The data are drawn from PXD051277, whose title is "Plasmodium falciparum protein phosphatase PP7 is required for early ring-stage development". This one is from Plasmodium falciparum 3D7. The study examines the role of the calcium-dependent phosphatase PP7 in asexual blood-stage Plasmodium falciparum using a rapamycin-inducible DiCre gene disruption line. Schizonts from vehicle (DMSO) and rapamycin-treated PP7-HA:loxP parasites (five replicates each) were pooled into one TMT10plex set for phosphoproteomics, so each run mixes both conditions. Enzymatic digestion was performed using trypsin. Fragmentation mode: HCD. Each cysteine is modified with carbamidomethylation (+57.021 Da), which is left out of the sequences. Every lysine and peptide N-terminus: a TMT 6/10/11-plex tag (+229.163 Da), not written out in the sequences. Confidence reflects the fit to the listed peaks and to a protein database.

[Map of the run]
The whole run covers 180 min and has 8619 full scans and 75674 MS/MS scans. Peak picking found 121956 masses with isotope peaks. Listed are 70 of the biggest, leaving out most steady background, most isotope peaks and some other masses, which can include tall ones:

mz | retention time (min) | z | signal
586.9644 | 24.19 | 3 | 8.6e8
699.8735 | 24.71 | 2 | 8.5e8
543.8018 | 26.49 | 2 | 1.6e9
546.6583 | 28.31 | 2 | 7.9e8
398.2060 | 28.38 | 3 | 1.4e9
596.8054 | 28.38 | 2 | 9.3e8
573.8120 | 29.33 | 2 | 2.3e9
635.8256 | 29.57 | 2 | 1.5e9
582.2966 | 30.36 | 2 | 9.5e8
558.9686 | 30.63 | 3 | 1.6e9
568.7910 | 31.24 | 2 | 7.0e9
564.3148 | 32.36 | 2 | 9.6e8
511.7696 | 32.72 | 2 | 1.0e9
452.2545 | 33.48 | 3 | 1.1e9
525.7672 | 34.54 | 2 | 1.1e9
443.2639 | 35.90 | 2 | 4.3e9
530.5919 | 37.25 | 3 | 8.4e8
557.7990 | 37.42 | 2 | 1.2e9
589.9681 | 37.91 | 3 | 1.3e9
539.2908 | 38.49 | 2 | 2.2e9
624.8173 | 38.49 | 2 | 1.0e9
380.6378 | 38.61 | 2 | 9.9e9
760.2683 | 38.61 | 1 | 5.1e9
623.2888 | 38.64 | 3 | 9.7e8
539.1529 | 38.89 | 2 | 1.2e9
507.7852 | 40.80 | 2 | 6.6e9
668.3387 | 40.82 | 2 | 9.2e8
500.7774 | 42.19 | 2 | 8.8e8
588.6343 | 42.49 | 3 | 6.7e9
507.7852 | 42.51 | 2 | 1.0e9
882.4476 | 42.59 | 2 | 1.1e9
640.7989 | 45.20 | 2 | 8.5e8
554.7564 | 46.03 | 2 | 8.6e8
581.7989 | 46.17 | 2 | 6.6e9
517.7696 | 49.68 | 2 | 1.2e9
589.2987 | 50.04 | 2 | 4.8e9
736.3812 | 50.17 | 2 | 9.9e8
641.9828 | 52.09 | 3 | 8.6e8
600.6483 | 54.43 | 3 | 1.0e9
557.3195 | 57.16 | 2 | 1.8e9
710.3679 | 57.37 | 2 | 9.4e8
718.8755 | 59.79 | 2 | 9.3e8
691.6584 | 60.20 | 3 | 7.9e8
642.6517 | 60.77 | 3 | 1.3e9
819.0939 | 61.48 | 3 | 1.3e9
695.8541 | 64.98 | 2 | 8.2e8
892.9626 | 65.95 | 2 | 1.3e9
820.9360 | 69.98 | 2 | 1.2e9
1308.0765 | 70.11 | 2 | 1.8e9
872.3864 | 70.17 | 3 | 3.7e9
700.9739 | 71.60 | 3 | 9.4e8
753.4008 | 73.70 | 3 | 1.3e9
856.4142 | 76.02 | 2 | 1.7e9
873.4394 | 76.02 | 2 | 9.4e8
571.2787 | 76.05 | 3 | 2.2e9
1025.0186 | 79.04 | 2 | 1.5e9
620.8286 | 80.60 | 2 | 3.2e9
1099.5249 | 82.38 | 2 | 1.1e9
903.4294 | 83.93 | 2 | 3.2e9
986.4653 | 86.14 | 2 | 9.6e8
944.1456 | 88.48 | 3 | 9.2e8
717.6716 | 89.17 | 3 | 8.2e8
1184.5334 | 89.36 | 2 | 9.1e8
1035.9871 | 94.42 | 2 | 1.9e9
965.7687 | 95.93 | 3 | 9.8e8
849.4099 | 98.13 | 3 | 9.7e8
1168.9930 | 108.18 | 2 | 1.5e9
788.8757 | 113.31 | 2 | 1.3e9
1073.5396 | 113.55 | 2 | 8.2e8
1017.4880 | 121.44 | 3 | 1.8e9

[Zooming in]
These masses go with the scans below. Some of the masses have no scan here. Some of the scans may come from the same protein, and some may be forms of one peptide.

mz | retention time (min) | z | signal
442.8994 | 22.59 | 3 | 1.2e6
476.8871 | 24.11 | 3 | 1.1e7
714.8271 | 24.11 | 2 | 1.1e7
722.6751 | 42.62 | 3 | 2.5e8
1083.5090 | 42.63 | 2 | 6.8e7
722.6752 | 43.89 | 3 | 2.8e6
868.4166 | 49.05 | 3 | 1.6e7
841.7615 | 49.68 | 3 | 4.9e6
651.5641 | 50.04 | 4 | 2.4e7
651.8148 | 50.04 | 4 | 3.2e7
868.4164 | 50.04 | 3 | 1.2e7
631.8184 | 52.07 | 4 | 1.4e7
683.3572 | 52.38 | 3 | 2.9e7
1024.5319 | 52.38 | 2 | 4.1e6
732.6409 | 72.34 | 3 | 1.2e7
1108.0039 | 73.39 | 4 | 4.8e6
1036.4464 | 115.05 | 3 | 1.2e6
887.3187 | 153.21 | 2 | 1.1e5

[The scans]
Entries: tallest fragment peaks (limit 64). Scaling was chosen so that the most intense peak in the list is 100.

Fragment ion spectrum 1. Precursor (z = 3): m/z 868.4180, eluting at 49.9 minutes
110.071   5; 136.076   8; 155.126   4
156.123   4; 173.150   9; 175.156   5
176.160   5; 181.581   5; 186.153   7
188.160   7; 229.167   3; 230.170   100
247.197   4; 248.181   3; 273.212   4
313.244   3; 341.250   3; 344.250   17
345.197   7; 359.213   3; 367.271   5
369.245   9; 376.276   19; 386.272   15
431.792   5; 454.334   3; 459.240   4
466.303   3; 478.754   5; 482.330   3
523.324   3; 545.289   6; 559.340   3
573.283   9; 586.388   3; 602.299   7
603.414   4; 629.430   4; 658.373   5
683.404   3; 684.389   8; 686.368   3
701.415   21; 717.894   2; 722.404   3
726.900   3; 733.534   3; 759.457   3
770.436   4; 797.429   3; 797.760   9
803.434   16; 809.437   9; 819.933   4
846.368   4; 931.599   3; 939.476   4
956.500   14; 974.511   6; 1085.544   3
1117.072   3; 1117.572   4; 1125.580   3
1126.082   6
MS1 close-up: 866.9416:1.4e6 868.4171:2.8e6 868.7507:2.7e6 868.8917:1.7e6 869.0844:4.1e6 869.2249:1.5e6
Annotated peaks:
| m/z | ion |
|---|---|
| 136.076 | Imm-Y |
| 230.170 | intact tag |
| 367.271 | y2²⁺ |
| 376.276 | y1 |
| 386.272 | b1 |
| 431.792 | y3²⁺ |
| 466.303 | y4-H3PO4²⁺ |
| 478.754 | b7-H3PO4²⁺ |
| 482.330 | b2-NH3 |
| 523.324 | y5-H3PO4²⁺ |
| 586.388 | b3 |
| 683.404 | b4-H2O |
| 684.389 | b4-NH3 |
| 701.415 | b4 |
| 733.534 | y2 |
| 770.436 | b5-H3PO4 |
| 931.599 | y4-H3PO4 |
| 956.500 | b7-H3PO4 |
| 1085.544 | b8-H3PO4 |
Sequence: RISDS[+79.9663]ADEYNNS[+79.9663]EKK
Match probability: 0.95
Protein: Nuclear polyadenylated RNA-binding protein NAB2, putative (PF3D7_0623100, C6KT67)

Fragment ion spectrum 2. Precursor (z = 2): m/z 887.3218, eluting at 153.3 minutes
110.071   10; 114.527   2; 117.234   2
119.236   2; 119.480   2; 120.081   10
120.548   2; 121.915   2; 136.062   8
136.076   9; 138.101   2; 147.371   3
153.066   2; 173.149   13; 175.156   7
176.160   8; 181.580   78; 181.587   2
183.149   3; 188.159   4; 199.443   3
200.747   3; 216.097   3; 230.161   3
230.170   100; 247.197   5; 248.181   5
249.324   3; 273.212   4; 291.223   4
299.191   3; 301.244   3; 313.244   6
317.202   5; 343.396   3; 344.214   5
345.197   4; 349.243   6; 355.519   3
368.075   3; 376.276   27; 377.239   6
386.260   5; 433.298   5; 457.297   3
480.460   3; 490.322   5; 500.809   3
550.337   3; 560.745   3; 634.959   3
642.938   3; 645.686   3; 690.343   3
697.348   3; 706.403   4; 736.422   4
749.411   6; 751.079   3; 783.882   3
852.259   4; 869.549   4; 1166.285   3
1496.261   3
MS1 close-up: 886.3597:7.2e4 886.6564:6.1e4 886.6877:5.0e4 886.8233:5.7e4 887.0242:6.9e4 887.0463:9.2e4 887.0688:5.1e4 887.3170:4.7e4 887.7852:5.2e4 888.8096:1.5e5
Annotated peaks: -
Sequence: no peptide assigned

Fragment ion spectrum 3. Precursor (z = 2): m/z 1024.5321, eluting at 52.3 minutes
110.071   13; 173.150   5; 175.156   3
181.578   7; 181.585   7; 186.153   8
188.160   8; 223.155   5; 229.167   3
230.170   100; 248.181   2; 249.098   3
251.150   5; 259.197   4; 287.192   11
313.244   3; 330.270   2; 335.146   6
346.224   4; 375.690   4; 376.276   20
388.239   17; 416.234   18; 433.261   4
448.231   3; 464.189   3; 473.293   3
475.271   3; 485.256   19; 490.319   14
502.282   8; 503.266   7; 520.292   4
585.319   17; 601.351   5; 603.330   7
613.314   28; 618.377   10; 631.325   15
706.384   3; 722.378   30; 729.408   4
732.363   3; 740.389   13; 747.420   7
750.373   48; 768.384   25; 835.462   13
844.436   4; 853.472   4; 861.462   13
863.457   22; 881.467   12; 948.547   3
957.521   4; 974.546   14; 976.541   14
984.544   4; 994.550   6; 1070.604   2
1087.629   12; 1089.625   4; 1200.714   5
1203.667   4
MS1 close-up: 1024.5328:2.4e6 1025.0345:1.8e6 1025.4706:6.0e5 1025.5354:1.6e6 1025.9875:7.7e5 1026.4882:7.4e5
Annotated peaks:
| m/z | ion |
|---|---|
| 110.071 | Imm-H |
| 223.155 | HI-CO internal |
| 230.170 | intact tag |
| 251.150 | HI internal |
| 259.197 | a1 |
| 287.192 | b1 |
| 376.276 | y1 |
| 388.239 | a2 |
| 416.234 | b2 |
| 473.293 | y2-NH3 |
| 485.256 | b3-H3PO4 |
| 490.319 | y2 |
| 601.351 | y3-NH3 |
| 613.314 | b4-H3PO4 |
| 618.377 | y3 |
| 729.408 | y4-H2O |
| 747.420 | y4 |
| 750.373 | b5-H3PO4 |
| 844.436 | y5-NH3 |
| 861.462 | y5 |
| 863.457 | b6-H3PO4 |
| 957.521 | y6-NH3 |
| 974.546 | y6 |
| 976.541 | b7-H3PO4 |
| 1070.604 | y7-NH3 |
| 1087.629 | y7 |
| 1089.625 | b8-H3PO4 |
| 1200.714 | y8 |
| 1203.667 | b9-H3PO4 |
Sequence: GES[+79.9663]QHIILNEQNK
Match probability: 0.99
Protein: Nuclear polyadenylated RNA-binding protein NAB2, putative (PF3D7_0623100, C6KT67)

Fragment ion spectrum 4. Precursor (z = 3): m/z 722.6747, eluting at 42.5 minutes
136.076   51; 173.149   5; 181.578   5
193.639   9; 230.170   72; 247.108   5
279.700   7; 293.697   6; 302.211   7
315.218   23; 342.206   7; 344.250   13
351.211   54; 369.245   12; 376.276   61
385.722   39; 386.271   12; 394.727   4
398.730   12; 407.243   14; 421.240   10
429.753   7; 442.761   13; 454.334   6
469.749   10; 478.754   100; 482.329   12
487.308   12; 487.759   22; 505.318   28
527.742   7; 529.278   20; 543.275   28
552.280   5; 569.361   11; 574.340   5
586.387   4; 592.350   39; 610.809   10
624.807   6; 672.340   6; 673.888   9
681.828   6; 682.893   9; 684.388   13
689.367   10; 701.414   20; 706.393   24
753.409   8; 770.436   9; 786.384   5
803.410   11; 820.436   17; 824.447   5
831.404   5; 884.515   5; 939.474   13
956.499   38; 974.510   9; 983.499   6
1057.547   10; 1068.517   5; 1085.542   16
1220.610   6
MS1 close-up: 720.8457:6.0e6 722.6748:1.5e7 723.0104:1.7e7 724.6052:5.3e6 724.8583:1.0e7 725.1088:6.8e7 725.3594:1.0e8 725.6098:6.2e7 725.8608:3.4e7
Against scan 1, the neutral mass is about 437.23 Da lighter. Shared peaks include scan 1's b1, b3, b4 and y1.
Annotated peaks:
| m/z | ion |
|---|---|
| 136.076 | Imm-Y |
| 193.639 | b1²⁺ |
| 230.170 | intact tag |
| 293.697 | b3²⁺ |
| 342.206 | b4-H2O²⁺ |
| 351.211 | b4²⁺ |
| 376.276 | y1 |
| 385.722 | b5-H3PO4²⁺ |
| 386.271 | b1 |
| 421.240 | b6-H3PO4²⁺ |
| 478.754 | b7-H3PO4²⁺ |
| 482.329 | b2-NH3 |
| 487.308 | y2-H2O |
| 505.318 | y2 |
| 527.742 | b7²⁺ |
| 543.275 | b8-H3PO4²⁺ |
| 569.361 | b3-NH3 |
| 574.340 | y3-H2O |
| 586.387 | b3 |
| 592.350 | y3 |
| 624.807 | b9-H3PO4²⁺ |
| 681.828 | b10-H3PO4²⁺ |
| 684.388 | b4-NH3 |
| 689.367 | y4-NH3 |
| 701.414 | b4 |
| 706.393 | y4 |
| 770.436 | b5-H3PO4 |
| 803.410 | y5-NH3 |
| 820.436 | y5 |
| 956.499 | b7-H3PO4 |
| 983.499 | y6 |
| 1085.542 | b8-H3PO4 |
Sequence: RISDS[+79.9663]ADEYNNSEK
Match probability: 0.99
Protein: Nuclear polyadenylated RNA-binding protein NAB2, putative (PF3D7_0623100, C6KT67)

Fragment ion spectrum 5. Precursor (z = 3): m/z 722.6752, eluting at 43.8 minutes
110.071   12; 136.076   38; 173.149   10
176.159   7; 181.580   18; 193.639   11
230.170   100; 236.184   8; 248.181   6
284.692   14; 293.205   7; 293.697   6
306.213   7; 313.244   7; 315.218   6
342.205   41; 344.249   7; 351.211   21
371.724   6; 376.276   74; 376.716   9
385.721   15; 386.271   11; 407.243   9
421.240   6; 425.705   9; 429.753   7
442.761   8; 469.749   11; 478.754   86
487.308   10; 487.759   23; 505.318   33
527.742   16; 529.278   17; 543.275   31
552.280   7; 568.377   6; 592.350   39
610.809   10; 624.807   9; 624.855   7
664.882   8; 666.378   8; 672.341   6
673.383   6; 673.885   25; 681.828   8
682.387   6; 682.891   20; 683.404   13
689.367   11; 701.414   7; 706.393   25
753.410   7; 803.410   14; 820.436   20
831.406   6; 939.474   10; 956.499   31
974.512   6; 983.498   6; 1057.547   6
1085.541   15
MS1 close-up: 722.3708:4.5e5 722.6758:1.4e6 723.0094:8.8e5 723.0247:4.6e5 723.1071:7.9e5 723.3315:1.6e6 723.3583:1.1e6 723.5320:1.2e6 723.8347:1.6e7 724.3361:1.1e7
Same precursor as scan 4. Recurring here: scan 4's b4²⁺, b7²⁺, y1, y2, y3, y4, y5 and y6.
Annotated peaks:
| m/z | ion |
|---|---|
| 136.076 | Imm-Y |
| 193.639 | b1²⁺ |
| 230.170 | intact tag |
| 284.692 | b3-H2O²⁺ |
| 293.697 | b3²⁺ |
| 342.205 | b4-H2O²⁺ |
| 351.211 | b4²⁺ |
| 376.276 | y1 |
| 385.721 | b5-H3PO4²⁺ |
| 386.271 | b1 |
| 421.240 | b6-H3PO4²⁺ |
| 425.705 | b5-H2O²⁺ |
| 478.754 | b7-H3PO4²⁺ |
| 487.308 | y2-H2O |
| 505.318 | y2 |
| 527.742 | b7²⁺ |
| 543.275 | b8-H3PO4²⁺ |
| 568.377 | b3-H2O |
| 592.350 | y3 |
| 624.807 | b9-H3PO4²⁺ |
| 681.828 | b10-H3PO4²⁺ |
| 683.404 | b4-H2O |
| 689.367 | y4-NH3 |
| 701.414 | b4 |
| 706.393 | y4 |
| 803.410 | y5-NH3 |
| 820.436 | y5 |
| 956.499 | b7-H3PO4 |
| 983.498 | y6 |
| 1085.541 | b8-H3PO4 |
Sequence: RISDS[+79.9663]ADEYNNSEK
Match probability: 0.60
Other contenders: RIS[+79.9663]DSADEYNNSEK, probability 0.40
These differ only in where the modification sits.
Protein: Nuclear polyadenylated RNA-binding protein NAB2, putative (PF3D7_0623100, C6KT67)

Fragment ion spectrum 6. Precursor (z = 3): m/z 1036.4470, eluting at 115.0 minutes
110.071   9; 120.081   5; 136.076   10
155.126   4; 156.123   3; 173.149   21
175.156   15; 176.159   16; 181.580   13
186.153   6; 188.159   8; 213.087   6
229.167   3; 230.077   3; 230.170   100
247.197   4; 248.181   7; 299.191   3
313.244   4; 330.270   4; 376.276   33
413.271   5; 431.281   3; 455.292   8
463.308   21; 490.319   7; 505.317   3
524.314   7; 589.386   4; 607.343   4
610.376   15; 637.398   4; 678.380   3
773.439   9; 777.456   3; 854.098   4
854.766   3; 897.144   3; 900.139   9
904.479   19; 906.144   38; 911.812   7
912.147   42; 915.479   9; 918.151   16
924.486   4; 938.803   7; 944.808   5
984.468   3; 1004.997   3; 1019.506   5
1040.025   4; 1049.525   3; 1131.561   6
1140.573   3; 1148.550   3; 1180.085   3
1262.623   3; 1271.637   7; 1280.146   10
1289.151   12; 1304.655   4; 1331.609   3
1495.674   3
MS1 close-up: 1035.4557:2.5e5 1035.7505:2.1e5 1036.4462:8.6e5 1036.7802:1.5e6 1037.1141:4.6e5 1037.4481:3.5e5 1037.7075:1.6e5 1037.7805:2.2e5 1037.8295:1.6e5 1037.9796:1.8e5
Annotated peaks:
| m/z | ion |
|---|---|
| 120.081 | Imm-F |
| 136.076 | Imm-Y |
| 230.170 | intact tag |
| 376.276 | y1 |
| 455.292 | b2-H3PO4 |
| 463.308 | y2 |
| 610.376 | y3 |
| 773.439 | y4 |
| 904.479 | y5 |
| 1019.506 | y6 |
| 1148.550 | y7 |
| 1331.609 | y9-H3PO4 |
Sequence: S[+79.9663]RS[+79.9663]LASS[+79.9663]KYS[+79.9663]NEDMYFSK
Match probability: 0.15
Other contenders: S[+79.9663]RSLAS[+79.9663]S[+79.9663]KYS[+79.9663]NEDMYFSK, probability 0.15; S[+79.9663]RS[+79.9663]LAS[+79.9663]SKYS[+79.9663]NEDMYFSK, probability 0.15; S[+79.9663]RS[+79.9663]LASSKY[+79.9663]S[+79.9663]NEDMYFSK, probability 0.10
These differ only in where the modification sits.
Protein: Nuclear polyadenylated RNA-binding protein NAB2, putative (PF3D7_0623100, C6KT67), if the peptide is right

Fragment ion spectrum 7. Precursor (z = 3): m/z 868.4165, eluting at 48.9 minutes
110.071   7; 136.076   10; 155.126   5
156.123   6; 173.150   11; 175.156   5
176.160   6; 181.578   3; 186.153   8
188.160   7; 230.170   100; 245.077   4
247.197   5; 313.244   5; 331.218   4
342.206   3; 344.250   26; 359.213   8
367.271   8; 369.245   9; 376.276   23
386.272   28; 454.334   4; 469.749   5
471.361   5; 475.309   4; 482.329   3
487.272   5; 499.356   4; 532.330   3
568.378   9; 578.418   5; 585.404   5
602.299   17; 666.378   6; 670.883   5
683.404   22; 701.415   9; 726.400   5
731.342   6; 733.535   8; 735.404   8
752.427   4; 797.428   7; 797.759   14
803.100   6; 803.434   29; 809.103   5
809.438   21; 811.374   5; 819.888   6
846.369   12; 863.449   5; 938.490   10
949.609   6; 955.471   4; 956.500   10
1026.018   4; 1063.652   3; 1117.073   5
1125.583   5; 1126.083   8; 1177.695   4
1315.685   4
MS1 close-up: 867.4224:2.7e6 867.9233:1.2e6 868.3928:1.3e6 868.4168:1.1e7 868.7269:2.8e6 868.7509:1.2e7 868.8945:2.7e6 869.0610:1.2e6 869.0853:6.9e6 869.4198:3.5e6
Annotated peaks:
| m/z | ion |
|---|---|
| 136.076 | Imm-Y |
| 230.170 | intact tag |
| 342.206 | b4-H3PO4²⁺ |
| 367.271 | y2²⁺ |
| 376.276 | y1 |
| 386.272 | b1 |
| 471.361 | a2 |
| 475.309 | y4²⁺ |
| 482.329 | b2-NH3 |
| 499.356 | b2 |
| 532.330 | y5²⁺ |
| 568.378 | b3-H3PO4 |
| 683.404 | b4-H3PO4 |
| 733.535 | y2 |
| 949.609 | y4 |
| 956.500 | b7-H3PO4 |
| 1063.652 | y5 |
| 1177.695 | y6 |
Sequence: RIS[+79.9663]DSADEY[+79.9663]NNSEKK
Match probability: 0.50
Other contenders: RIS[+79.9663]DS[+79.9663]ADEYNNSEKK, probability 0.30; RISDS[+79.9663]ADEY[+79.9663]NNSEKK, probability 0.20
These differ only in where the modification sits.
Protein: Nuclear polyadenylated RNA-binding protein NAB2, putative (PF3D7_0623100, C6KT67)

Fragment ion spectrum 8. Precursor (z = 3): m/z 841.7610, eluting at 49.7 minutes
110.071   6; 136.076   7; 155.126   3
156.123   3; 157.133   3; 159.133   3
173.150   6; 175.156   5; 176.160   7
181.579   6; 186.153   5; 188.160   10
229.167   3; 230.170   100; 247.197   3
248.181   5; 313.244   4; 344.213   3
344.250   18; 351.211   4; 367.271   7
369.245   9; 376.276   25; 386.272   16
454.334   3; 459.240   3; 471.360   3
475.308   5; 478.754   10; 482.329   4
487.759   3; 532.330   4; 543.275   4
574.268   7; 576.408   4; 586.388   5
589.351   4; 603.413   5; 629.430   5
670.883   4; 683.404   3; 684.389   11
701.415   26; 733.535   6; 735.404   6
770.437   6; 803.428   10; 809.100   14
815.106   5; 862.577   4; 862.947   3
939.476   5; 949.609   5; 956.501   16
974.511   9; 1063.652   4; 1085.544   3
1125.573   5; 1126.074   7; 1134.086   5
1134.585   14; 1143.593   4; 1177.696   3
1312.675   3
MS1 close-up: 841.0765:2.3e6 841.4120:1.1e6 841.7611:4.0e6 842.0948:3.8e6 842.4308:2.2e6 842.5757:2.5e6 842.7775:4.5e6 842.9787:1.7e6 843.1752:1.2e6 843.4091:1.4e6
Compared with scan 1, this peptide measures about 79.97 Da lighter. Shared peaks include that scan's b1, b3, b4, y1, y2 and y2²⁺.
Annotated peaks:
| m/z | ion |
|---|---|
| 136.076 | Imm-Y |
| 230.170 | intact tag |
| 351.211 | b4²⁺ |
| 367.271 | y2²⁺ |
| 376.276 | y1 |
| 386.272 | b1 |
| 471.360 | a2 |
| 475.308 | y4²⁺ |
| 478.754 | b7-H3PO4²⁺ |
| 482.329 | b2-NH3 |
| 532.330 | y5²⁺ |
| 543.275 | b8-H3PO4²⁺ |
| 586.388 | b3 |
| 589.351 | y6²⁺ |
| 670.883 | y7²⁺ |
| 683.404 | b4-H2O |
| 684.389 | b4-NH3 |
| 701.415 | b4 |
| 733.535 | y2 |
| 735.404 | y8²⁺ |
| 770.437 | b5-H3PO4 |
| 809.100 | precursor-H3PO4³⁺ |
| 862.577 | y3 |
| 862.947 | y11-H3PO4²⁺ |
| 949.609 | y4 |
| 956.501 | b7-H3PO4 |
| 1063.652 | y5 |
| 1085.544 | b8-H3PO4 |
| 1177.696 | y6 |
Sequence: RISDS[+79.9663]ADEYNNSEKK
Match probability: 0.99
Protein: Nuclear polyadenylated RNA-binding protein NAB2, putative (PF3D7_0623100, C6KT67)

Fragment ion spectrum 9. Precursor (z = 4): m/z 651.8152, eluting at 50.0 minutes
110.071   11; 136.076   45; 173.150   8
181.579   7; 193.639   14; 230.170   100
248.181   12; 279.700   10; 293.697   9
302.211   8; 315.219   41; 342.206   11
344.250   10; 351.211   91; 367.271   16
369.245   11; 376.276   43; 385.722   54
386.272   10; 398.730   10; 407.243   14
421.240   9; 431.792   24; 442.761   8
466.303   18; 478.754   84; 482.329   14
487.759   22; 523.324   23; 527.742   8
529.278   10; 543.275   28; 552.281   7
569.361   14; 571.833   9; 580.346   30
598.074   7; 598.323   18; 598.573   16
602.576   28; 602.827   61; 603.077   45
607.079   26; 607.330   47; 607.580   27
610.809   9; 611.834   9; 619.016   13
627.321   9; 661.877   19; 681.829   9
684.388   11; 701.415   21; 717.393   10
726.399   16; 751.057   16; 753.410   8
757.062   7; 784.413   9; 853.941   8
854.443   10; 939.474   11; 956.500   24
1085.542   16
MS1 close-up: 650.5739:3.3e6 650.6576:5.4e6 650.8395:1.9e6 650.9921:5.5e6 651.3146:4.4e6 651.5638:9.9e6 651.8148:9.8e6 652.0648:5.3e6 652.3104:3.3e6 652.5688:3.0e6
Annotated peaks:
| m/z | ion |
|---|---|
| 136.076 | Imm-Y |
| 193.639 | b1²⁺ |
| 230.170 | intact tag |
| 293.697 | b3²⁺ |
| 342.206 | b4-H2O²⁺ |
| 351.211 | b4²⁺ |
| 367.271 | y2²⁺ |
| 376.276 | y1 |
| 385.722 | b5-H3PO4²⁺ |
| 386.272 | b1 |
| 421.240 | b6-H3PO4²⁺ |
| 431.792 | y3²⁺ |
| 466.303 | y4-H3PO4²⁺ |
| 478.754 | b7-H3PO4²⁺ |
| 482.329 | b2-NH3 |
| 523.324 | y5-H3PO4²⁺ |
| 527.742 | b7²⁺ |
| 543.275 | b8-H3PO4²⁺ |
| 569.361 | b3-NH3 |
| 580.346 | y6-H3PO4²⁺ |
| 661.877 | y7-H3PO4²⁺ |
| 681.829 | b10-H3PO4²⁺ |
| 684.388 | b4-NH3 |
| 701.415 | b4 |
| 726.399 | y8-H3PO4²⁺ |
| 956.500 | b7-H3PO4 |
| 1085.542 | b8-H3PO4 |
Sequence: RISDS[+79.9663]ADEYNNS[+79.9663]EKK at M+1
Match probability: 0.99
Protein: Nuclear polyadenylated RNA-binding protein NAB2, putative (PF3D7_0623100, C6KT67)

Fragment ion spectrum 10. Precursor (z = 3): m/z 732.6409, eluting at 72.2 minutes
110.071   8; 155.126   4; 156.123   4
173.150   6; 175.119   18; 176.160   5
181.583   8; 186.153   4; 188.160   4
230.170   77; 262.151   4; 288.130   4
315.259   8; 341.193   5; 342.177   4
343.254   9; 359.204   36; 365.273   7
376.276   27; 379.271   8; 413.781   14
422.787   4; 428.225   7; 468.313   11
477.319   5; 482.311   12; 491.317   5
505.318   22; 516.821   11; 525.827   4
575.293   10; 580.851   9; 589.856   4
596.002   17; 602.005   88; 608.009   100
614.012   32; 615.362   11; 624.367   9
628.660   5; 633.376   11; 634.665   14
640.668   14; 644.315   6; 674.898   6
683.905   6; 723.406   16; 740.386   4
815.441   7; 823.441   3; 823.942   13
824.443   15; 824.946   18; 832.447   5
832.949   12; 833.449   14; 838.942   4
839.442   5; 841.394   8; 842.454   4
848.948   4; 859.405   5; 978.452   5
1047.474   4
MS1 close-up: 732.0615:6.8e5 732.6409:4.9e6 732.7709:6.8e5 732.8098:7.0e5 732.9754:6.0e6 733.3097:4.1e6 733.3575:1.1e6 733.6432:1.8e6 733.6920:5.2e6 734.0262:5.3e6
Annotated peaks: -
Sequence: no peptide assigned

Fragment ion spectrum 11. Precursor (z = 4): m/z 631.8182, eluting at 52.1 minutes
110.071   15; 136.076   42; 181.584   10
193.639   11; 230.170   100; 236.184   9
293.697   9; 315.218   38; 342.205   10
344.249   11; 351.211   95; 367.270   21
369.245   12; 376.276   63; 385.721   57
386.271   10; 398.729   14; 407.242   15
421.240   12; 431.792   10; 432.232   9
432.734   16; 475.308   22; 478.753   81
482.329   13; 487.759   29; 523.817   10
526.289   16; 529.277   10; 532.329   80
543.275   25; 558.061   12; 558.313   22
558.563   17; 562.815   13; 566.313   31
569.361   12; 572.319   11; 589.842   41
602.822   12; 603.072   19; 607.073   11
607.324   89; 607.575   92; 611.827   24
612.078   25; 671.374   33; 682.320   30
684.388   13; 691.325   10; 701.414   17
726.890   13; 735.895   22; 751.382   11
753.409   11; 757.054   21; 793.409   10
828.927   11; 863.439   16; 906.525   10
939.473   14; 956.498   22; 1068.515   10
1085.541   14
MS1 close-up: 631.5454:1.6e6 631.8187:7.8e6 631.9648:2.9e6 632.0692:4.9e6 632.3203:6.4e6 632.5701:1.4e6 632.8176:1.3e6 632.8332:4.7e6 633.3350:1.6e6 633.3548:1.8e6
Annotated peaks:
| m/z | ion |
|---|---|
| 136.076 | Imm-Y |
| 193.639 | b1²⁺ |
| 230.170 | intact tag |
| 293.697 | b3²⁺ |
| 342.205 | b4-H2O²⁺ |
| 351.211 | b4²⁺ |
| 367.270 | y2²⁺ |
| 376.276 | y1 |
| 385.721 | b5-H3PO4²⁺ |
| 386.271 | b1 |
| 421.240 | b6-H3PO4²⁺ |
| 431.792 | y3²⁺ |
| 475.308 | y4²⁺ |
| 478.753 | b7-H3PO4²⁺ |
| 482.329 | b2-NH3 |
| 523.817 | y5-NH3²⁺ |
| 532.329 | y5²⁺ |
| 543.275 | b8-H3PO4²⁺ |
| 569.361 | b3-NH3 |
| 607.073 | precursor-H3PO4⁴⁺ |
| 607.324 | precursor-H3PO4⁴⁺ 13C |
| 607.575 | precursor-H3PO4⁴⁺ 13C2 |
| 684.388 | b4-NH3 |
| 701.414 | b4 |
| 726.890 | y8-NH3²⁺ |
| 956.498 | b7-H3PO4 |
| 1085.541 | b8-H3PO4 |
Sequence: RISDS[+79.9663]ADEYNNSEKK at M+1
Match probability: 0.85
Protein: Nuclear polyadenylated RNA-binding protein NAB2, putative (PF3D7_0623100, C6KT67)

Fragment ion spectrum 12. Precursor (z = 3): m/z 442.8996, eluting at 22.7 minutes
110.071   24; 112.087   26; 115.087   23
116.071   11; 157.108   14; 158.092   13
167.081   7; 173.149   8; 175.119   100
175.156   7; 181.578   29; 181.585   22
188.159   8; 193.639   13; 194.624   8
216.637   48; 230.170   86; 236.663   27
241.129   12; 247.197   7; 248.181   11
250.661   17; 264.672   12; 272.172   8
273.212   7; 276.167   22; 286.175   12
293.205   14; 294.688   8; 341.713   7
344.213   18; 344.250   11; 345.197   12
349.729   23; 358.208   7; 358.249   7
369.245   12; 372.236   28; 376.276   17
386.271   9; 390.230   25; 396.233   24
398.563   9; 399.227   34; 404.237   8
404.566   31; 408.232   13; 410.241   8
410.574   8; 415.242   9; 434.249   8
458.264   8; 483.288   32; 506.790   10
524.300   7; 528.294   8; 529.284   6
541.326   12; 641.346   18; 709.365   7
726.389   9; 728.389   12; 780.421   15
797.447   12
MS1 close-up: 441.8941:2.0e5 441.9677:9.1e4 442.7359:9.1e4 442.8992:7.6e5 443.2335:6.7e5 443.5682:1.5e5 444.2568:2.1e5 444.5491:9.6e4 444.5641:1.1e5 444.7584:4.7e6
Annotated peaks:
| m/z | ion |
|---|---|
| 112.087 | Imm-R-NH3 |
| 157.108 | y1-H2O |
| 158.092 | y1-NH3 |
| 175.119 | y1 |
| 193.639 | b1²⁺ |
| 216.637 | y3²⁺ |
| 230.170 | intact tag |
| 250.661 | b2²⁺ |
| 341.713 | b4-H3PO4²⁺ |
| 386.271 | b1 |
| 399.227 | b5-H3PO4²⁺ |
| 410.241 | precursor-H3PO4³⁺ |
| 410.574 | precursor-H3PO4³⁺ 13C |
| 415.242 | y3-NH3 |
| 483.288 | b2-NH3 |
| 529.284 | y4-H2O |
| 797.447 | b5-H3PO4 |
Sequence: RNLS[+79.9663]DTRR
Match probability: 0.65
Protein: Nuclear polyadenylated RNA-binding protein NAB2, putative (PF3D7_0623100, C6KT67), if the peptide is right

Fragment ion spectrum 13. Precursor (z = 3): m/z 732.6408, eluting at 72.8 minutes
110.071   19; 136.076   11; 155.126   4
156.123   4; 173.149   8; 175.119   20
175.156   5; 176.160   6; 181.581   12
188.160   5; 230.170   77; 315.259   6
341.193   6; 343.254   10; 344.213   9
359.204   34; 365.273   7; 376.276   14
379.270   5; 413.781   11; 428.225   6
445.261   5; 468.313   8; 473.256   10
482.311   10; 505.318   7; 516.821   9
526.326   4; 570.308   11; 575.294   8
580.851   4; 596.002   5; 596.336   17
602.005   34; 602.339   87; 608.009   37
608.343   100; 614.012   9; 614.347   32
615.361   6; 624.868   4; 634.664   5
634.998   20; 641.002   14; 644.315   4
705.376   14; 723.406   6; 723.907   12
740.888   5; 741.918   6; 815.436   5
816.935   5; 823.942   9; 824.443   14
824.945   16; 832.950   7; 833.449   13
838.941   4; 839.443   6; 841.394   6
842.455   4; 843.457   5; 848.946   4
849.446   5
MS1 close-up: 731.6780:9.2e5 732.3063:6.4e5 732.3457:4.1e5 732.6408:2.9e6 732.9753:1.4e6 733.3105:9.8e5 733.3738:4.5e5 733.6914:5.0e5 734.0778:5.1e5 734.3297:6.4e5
Annotated peaks:
| m/z | ion |
|---|---|
| 110.071 | Imm-H |
| 175.119 | y1 |
| 230.170 | intact tag |
| 315.259 | a1 |
| 341.193 | y3-H2O |
| 343.254 | b1 |
| 359.204 | y3 |
| 379.270 | b3²⁺ |
| 413.781 | b4-H3PO4²⁺ |
| 428.225 | y4-H3PO4 |
| 482.311 | b5-H3PO4²⁺ |
| 575.294 | y5-H3PO4 |
Sequence: LGKS[+79.9663]HS[+79.9663]QS[+79.9663]FS[+79.9663]PSR
Match probability: 0.25
Protein: Nuclear polyadenylated RNA-binding protein NAB2, putative (PF3D7_0623100, C6KT67), if the peptide is right

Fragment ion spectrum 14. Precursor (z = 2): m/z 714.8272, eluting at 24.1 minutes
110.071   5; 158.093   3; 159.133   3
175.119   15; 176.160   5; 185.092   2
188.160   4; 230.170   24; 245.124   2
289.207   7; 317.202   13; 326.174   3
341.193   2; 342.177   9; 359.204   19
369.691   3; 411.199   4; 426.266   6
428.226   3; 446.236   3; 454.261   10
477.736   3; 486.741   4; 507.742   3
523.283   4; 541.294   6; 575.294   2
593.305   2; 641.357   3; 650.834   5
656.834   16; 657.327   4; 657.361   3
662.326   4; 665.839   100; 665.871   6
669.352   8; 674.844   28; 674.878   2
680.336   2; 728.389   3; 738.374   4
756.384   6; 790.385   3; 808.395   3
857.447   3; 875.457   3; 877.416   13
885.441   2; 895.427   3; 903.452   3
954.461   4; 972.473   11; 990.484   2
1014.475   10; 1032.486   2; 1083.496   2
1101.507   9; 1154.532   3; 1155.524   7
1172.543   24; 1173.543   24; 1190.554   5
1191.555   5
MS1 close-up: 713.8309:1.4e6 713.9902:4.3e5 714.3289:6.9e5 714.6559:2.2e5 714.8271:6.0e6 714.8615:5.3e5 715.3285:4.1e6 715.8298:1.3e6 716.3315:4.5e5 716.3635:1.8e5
Annotated peaks:
| m/z | ion |
|---|---|
| 110.071 | Imm-H |
| 158.093 | y1-NH3 |
| 175.119 | y1 |
| 185.092 | PS internal |
| 230.170 | intact tag |
| 245.124 | y2-NH3 |
| 289.207 | a1 |
| 317.202 | b1 |
| 341.193 | y3-H2O |
| 342.177 | y3-NH3 |
| 359.204 | y3 |
| 369.691 | b5-H2O²⁺ |
| 426.266 | a2 |
| 428.226 | y4-H3PO4 |
| 454.261 | b2 |
| 486.741 | b7-H3PO4²⁺ |
| 507.742 | y9-H3PO4²⁺ |
| 523.283 | b3-H2O |
| 541.294 | b3 |
| 575.294 | y5-H3PO4 |
| 641.357 | a4 |
| 662.326 | y6-H3PO4 |
| 665.839 | precursor-H3PO4²⁺ |
| 669.352 | b4 |
| 728.389 | a5 |
| 738.374 | b5-H2O |
| 756.384 | b5 |
| 790.385 | y7-H3PO4 |
| 875.457 | a6 |
| 877.416 | y8-H3PO4 |
| 885.441 | b6-H2O |
| 903.452 | b6 |
| 972.473 | b7-H3PO4 |
| 1014.475 | y9-H3PO4 |
Sequence: SHSQSFS[+79.9663]PSR
Match probability: 0.85
Other contenders: SHSQS[+79.9663]FSPSR, probability 0.10
These differ only in where the modification sits.
Protein: Nuclear polyadenylated RNA-binding protein NAB2, putative (PF3D7_0623100, C6KT67)

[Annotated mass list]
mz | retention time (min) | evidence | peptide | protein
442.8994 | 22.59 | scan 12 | RNLS[+79.9663]DTRR (uncertain) | Nuclear polyadenylated RNA-binding protein NAB2, putative (C6KT67), if the peptide is right
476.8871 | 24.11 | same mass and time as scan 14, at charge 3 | SHSQSFS[+79.9663]PSR (site uncertain) | Nuclear polyadenylated RNA-binding protein NAB2, putative (C6KT67)
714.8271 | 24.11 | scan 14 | SHSQSFS[+79.9663]PSR (site uncertain) | Nuclear polyadenylated RNA-binding protein NAB2, putative (C6KT67)
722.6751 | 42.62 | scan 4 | RISDS[+79.9663]ADEYNNSEK | Nuclear polyadenylated RNA-binding protein NAB2, putative (C6KT67)
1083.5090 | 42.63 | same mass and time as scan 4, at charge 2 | RISDS[+79.9663]ADEYNNSEK | Nuclear polyadenylated RNA-binding protein NAB2, putative (C6KT67)
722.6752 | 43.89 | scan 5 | RISDS[+79.9663]ADEYNNSEK (site uncertain) | Nuclear polyadenylated RNA-binding protein NAB2, putative (C6KT67)
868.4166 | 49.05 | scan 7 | RIS[+79.9663]DSADEY[+79.9663]NNSEKK (site uncertain) | Nuclear polyadenylated RNA-binding protein NAB2, putative (C6KT67)
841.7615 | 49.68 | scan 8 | RISDS[+79.9663]ADEYNNSEKK | Nuclear polyadenylated RNA-binding protein NAB2, putative (C6KT67)
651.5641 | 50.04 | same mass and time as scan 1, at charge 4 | RISDS[+79.9663]ADEYNNS[+79.9663]EKK | Nuclear polyadenylated RNA-binding protein NAB2, putative (C6KT67)
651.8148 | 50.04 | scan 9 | RISDS[+79.9663]ADEYNNS[+79.9663]EKK at M+1 | Nuclear polyadenylated RNA-binding protein NAB2, putative (C6KT67)
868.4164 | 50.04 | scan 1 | RISDS[+79.9663]ADEYNNS[+79.9663]EKK | Nuclear polyadenylated RNA-binding protein NAB2, putative (C6KT67)
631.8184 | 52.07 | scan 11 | RISDS[+79.9663]ADEYNNSEKK at M+1 | Nuclear polyadenylated RNA-binding protein NAB2, putative (C6KT67)
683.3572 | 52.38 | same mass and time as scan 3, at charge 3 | GES[+79.9663]QHIILNEQNK | Nuclear polyadenylated RNA-binding protein NAB2, putative (C6KT67)
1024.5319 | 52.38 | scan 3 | GES[+79.9663]QHIILNEQNK | Nuclear polyadenylated RNA-binding protein NAB2, putative (C6KT67)
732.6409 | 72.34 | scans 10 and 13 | LGKS[+79.9663]HS[+79.9663]QS[+79.9663]FS[+79.9663]PSR (only a guess) | Nuclear polyadenylated RNA-binding protein NAB2, putative (C6KT67), if the peptide is right
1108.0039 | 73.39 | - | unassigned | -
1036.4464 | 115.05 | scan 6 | S[+79.9663]RS[+79.9663]LASS[+79.9663]KYS[+79.9663]NEDMYFSK (only a guess) | Nuclear polyadenylated RNA-binding protein NAB2, putative (C6KT67), if the peptide is right
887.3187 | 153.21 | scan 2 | unassigned | -

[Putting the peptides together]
- Scans 1, 3, 4, 5, 7, 8, 9, 11 and 14: 4 peptides of Nuclear polyadenylated RNA-binding protein NAB2, putative (PF3D7_0623100, C6KT67). These scans cover residues 218-227, 258-272 and 715-727 of its 786 residues. Scans 6, 12 and 13 may belong here too.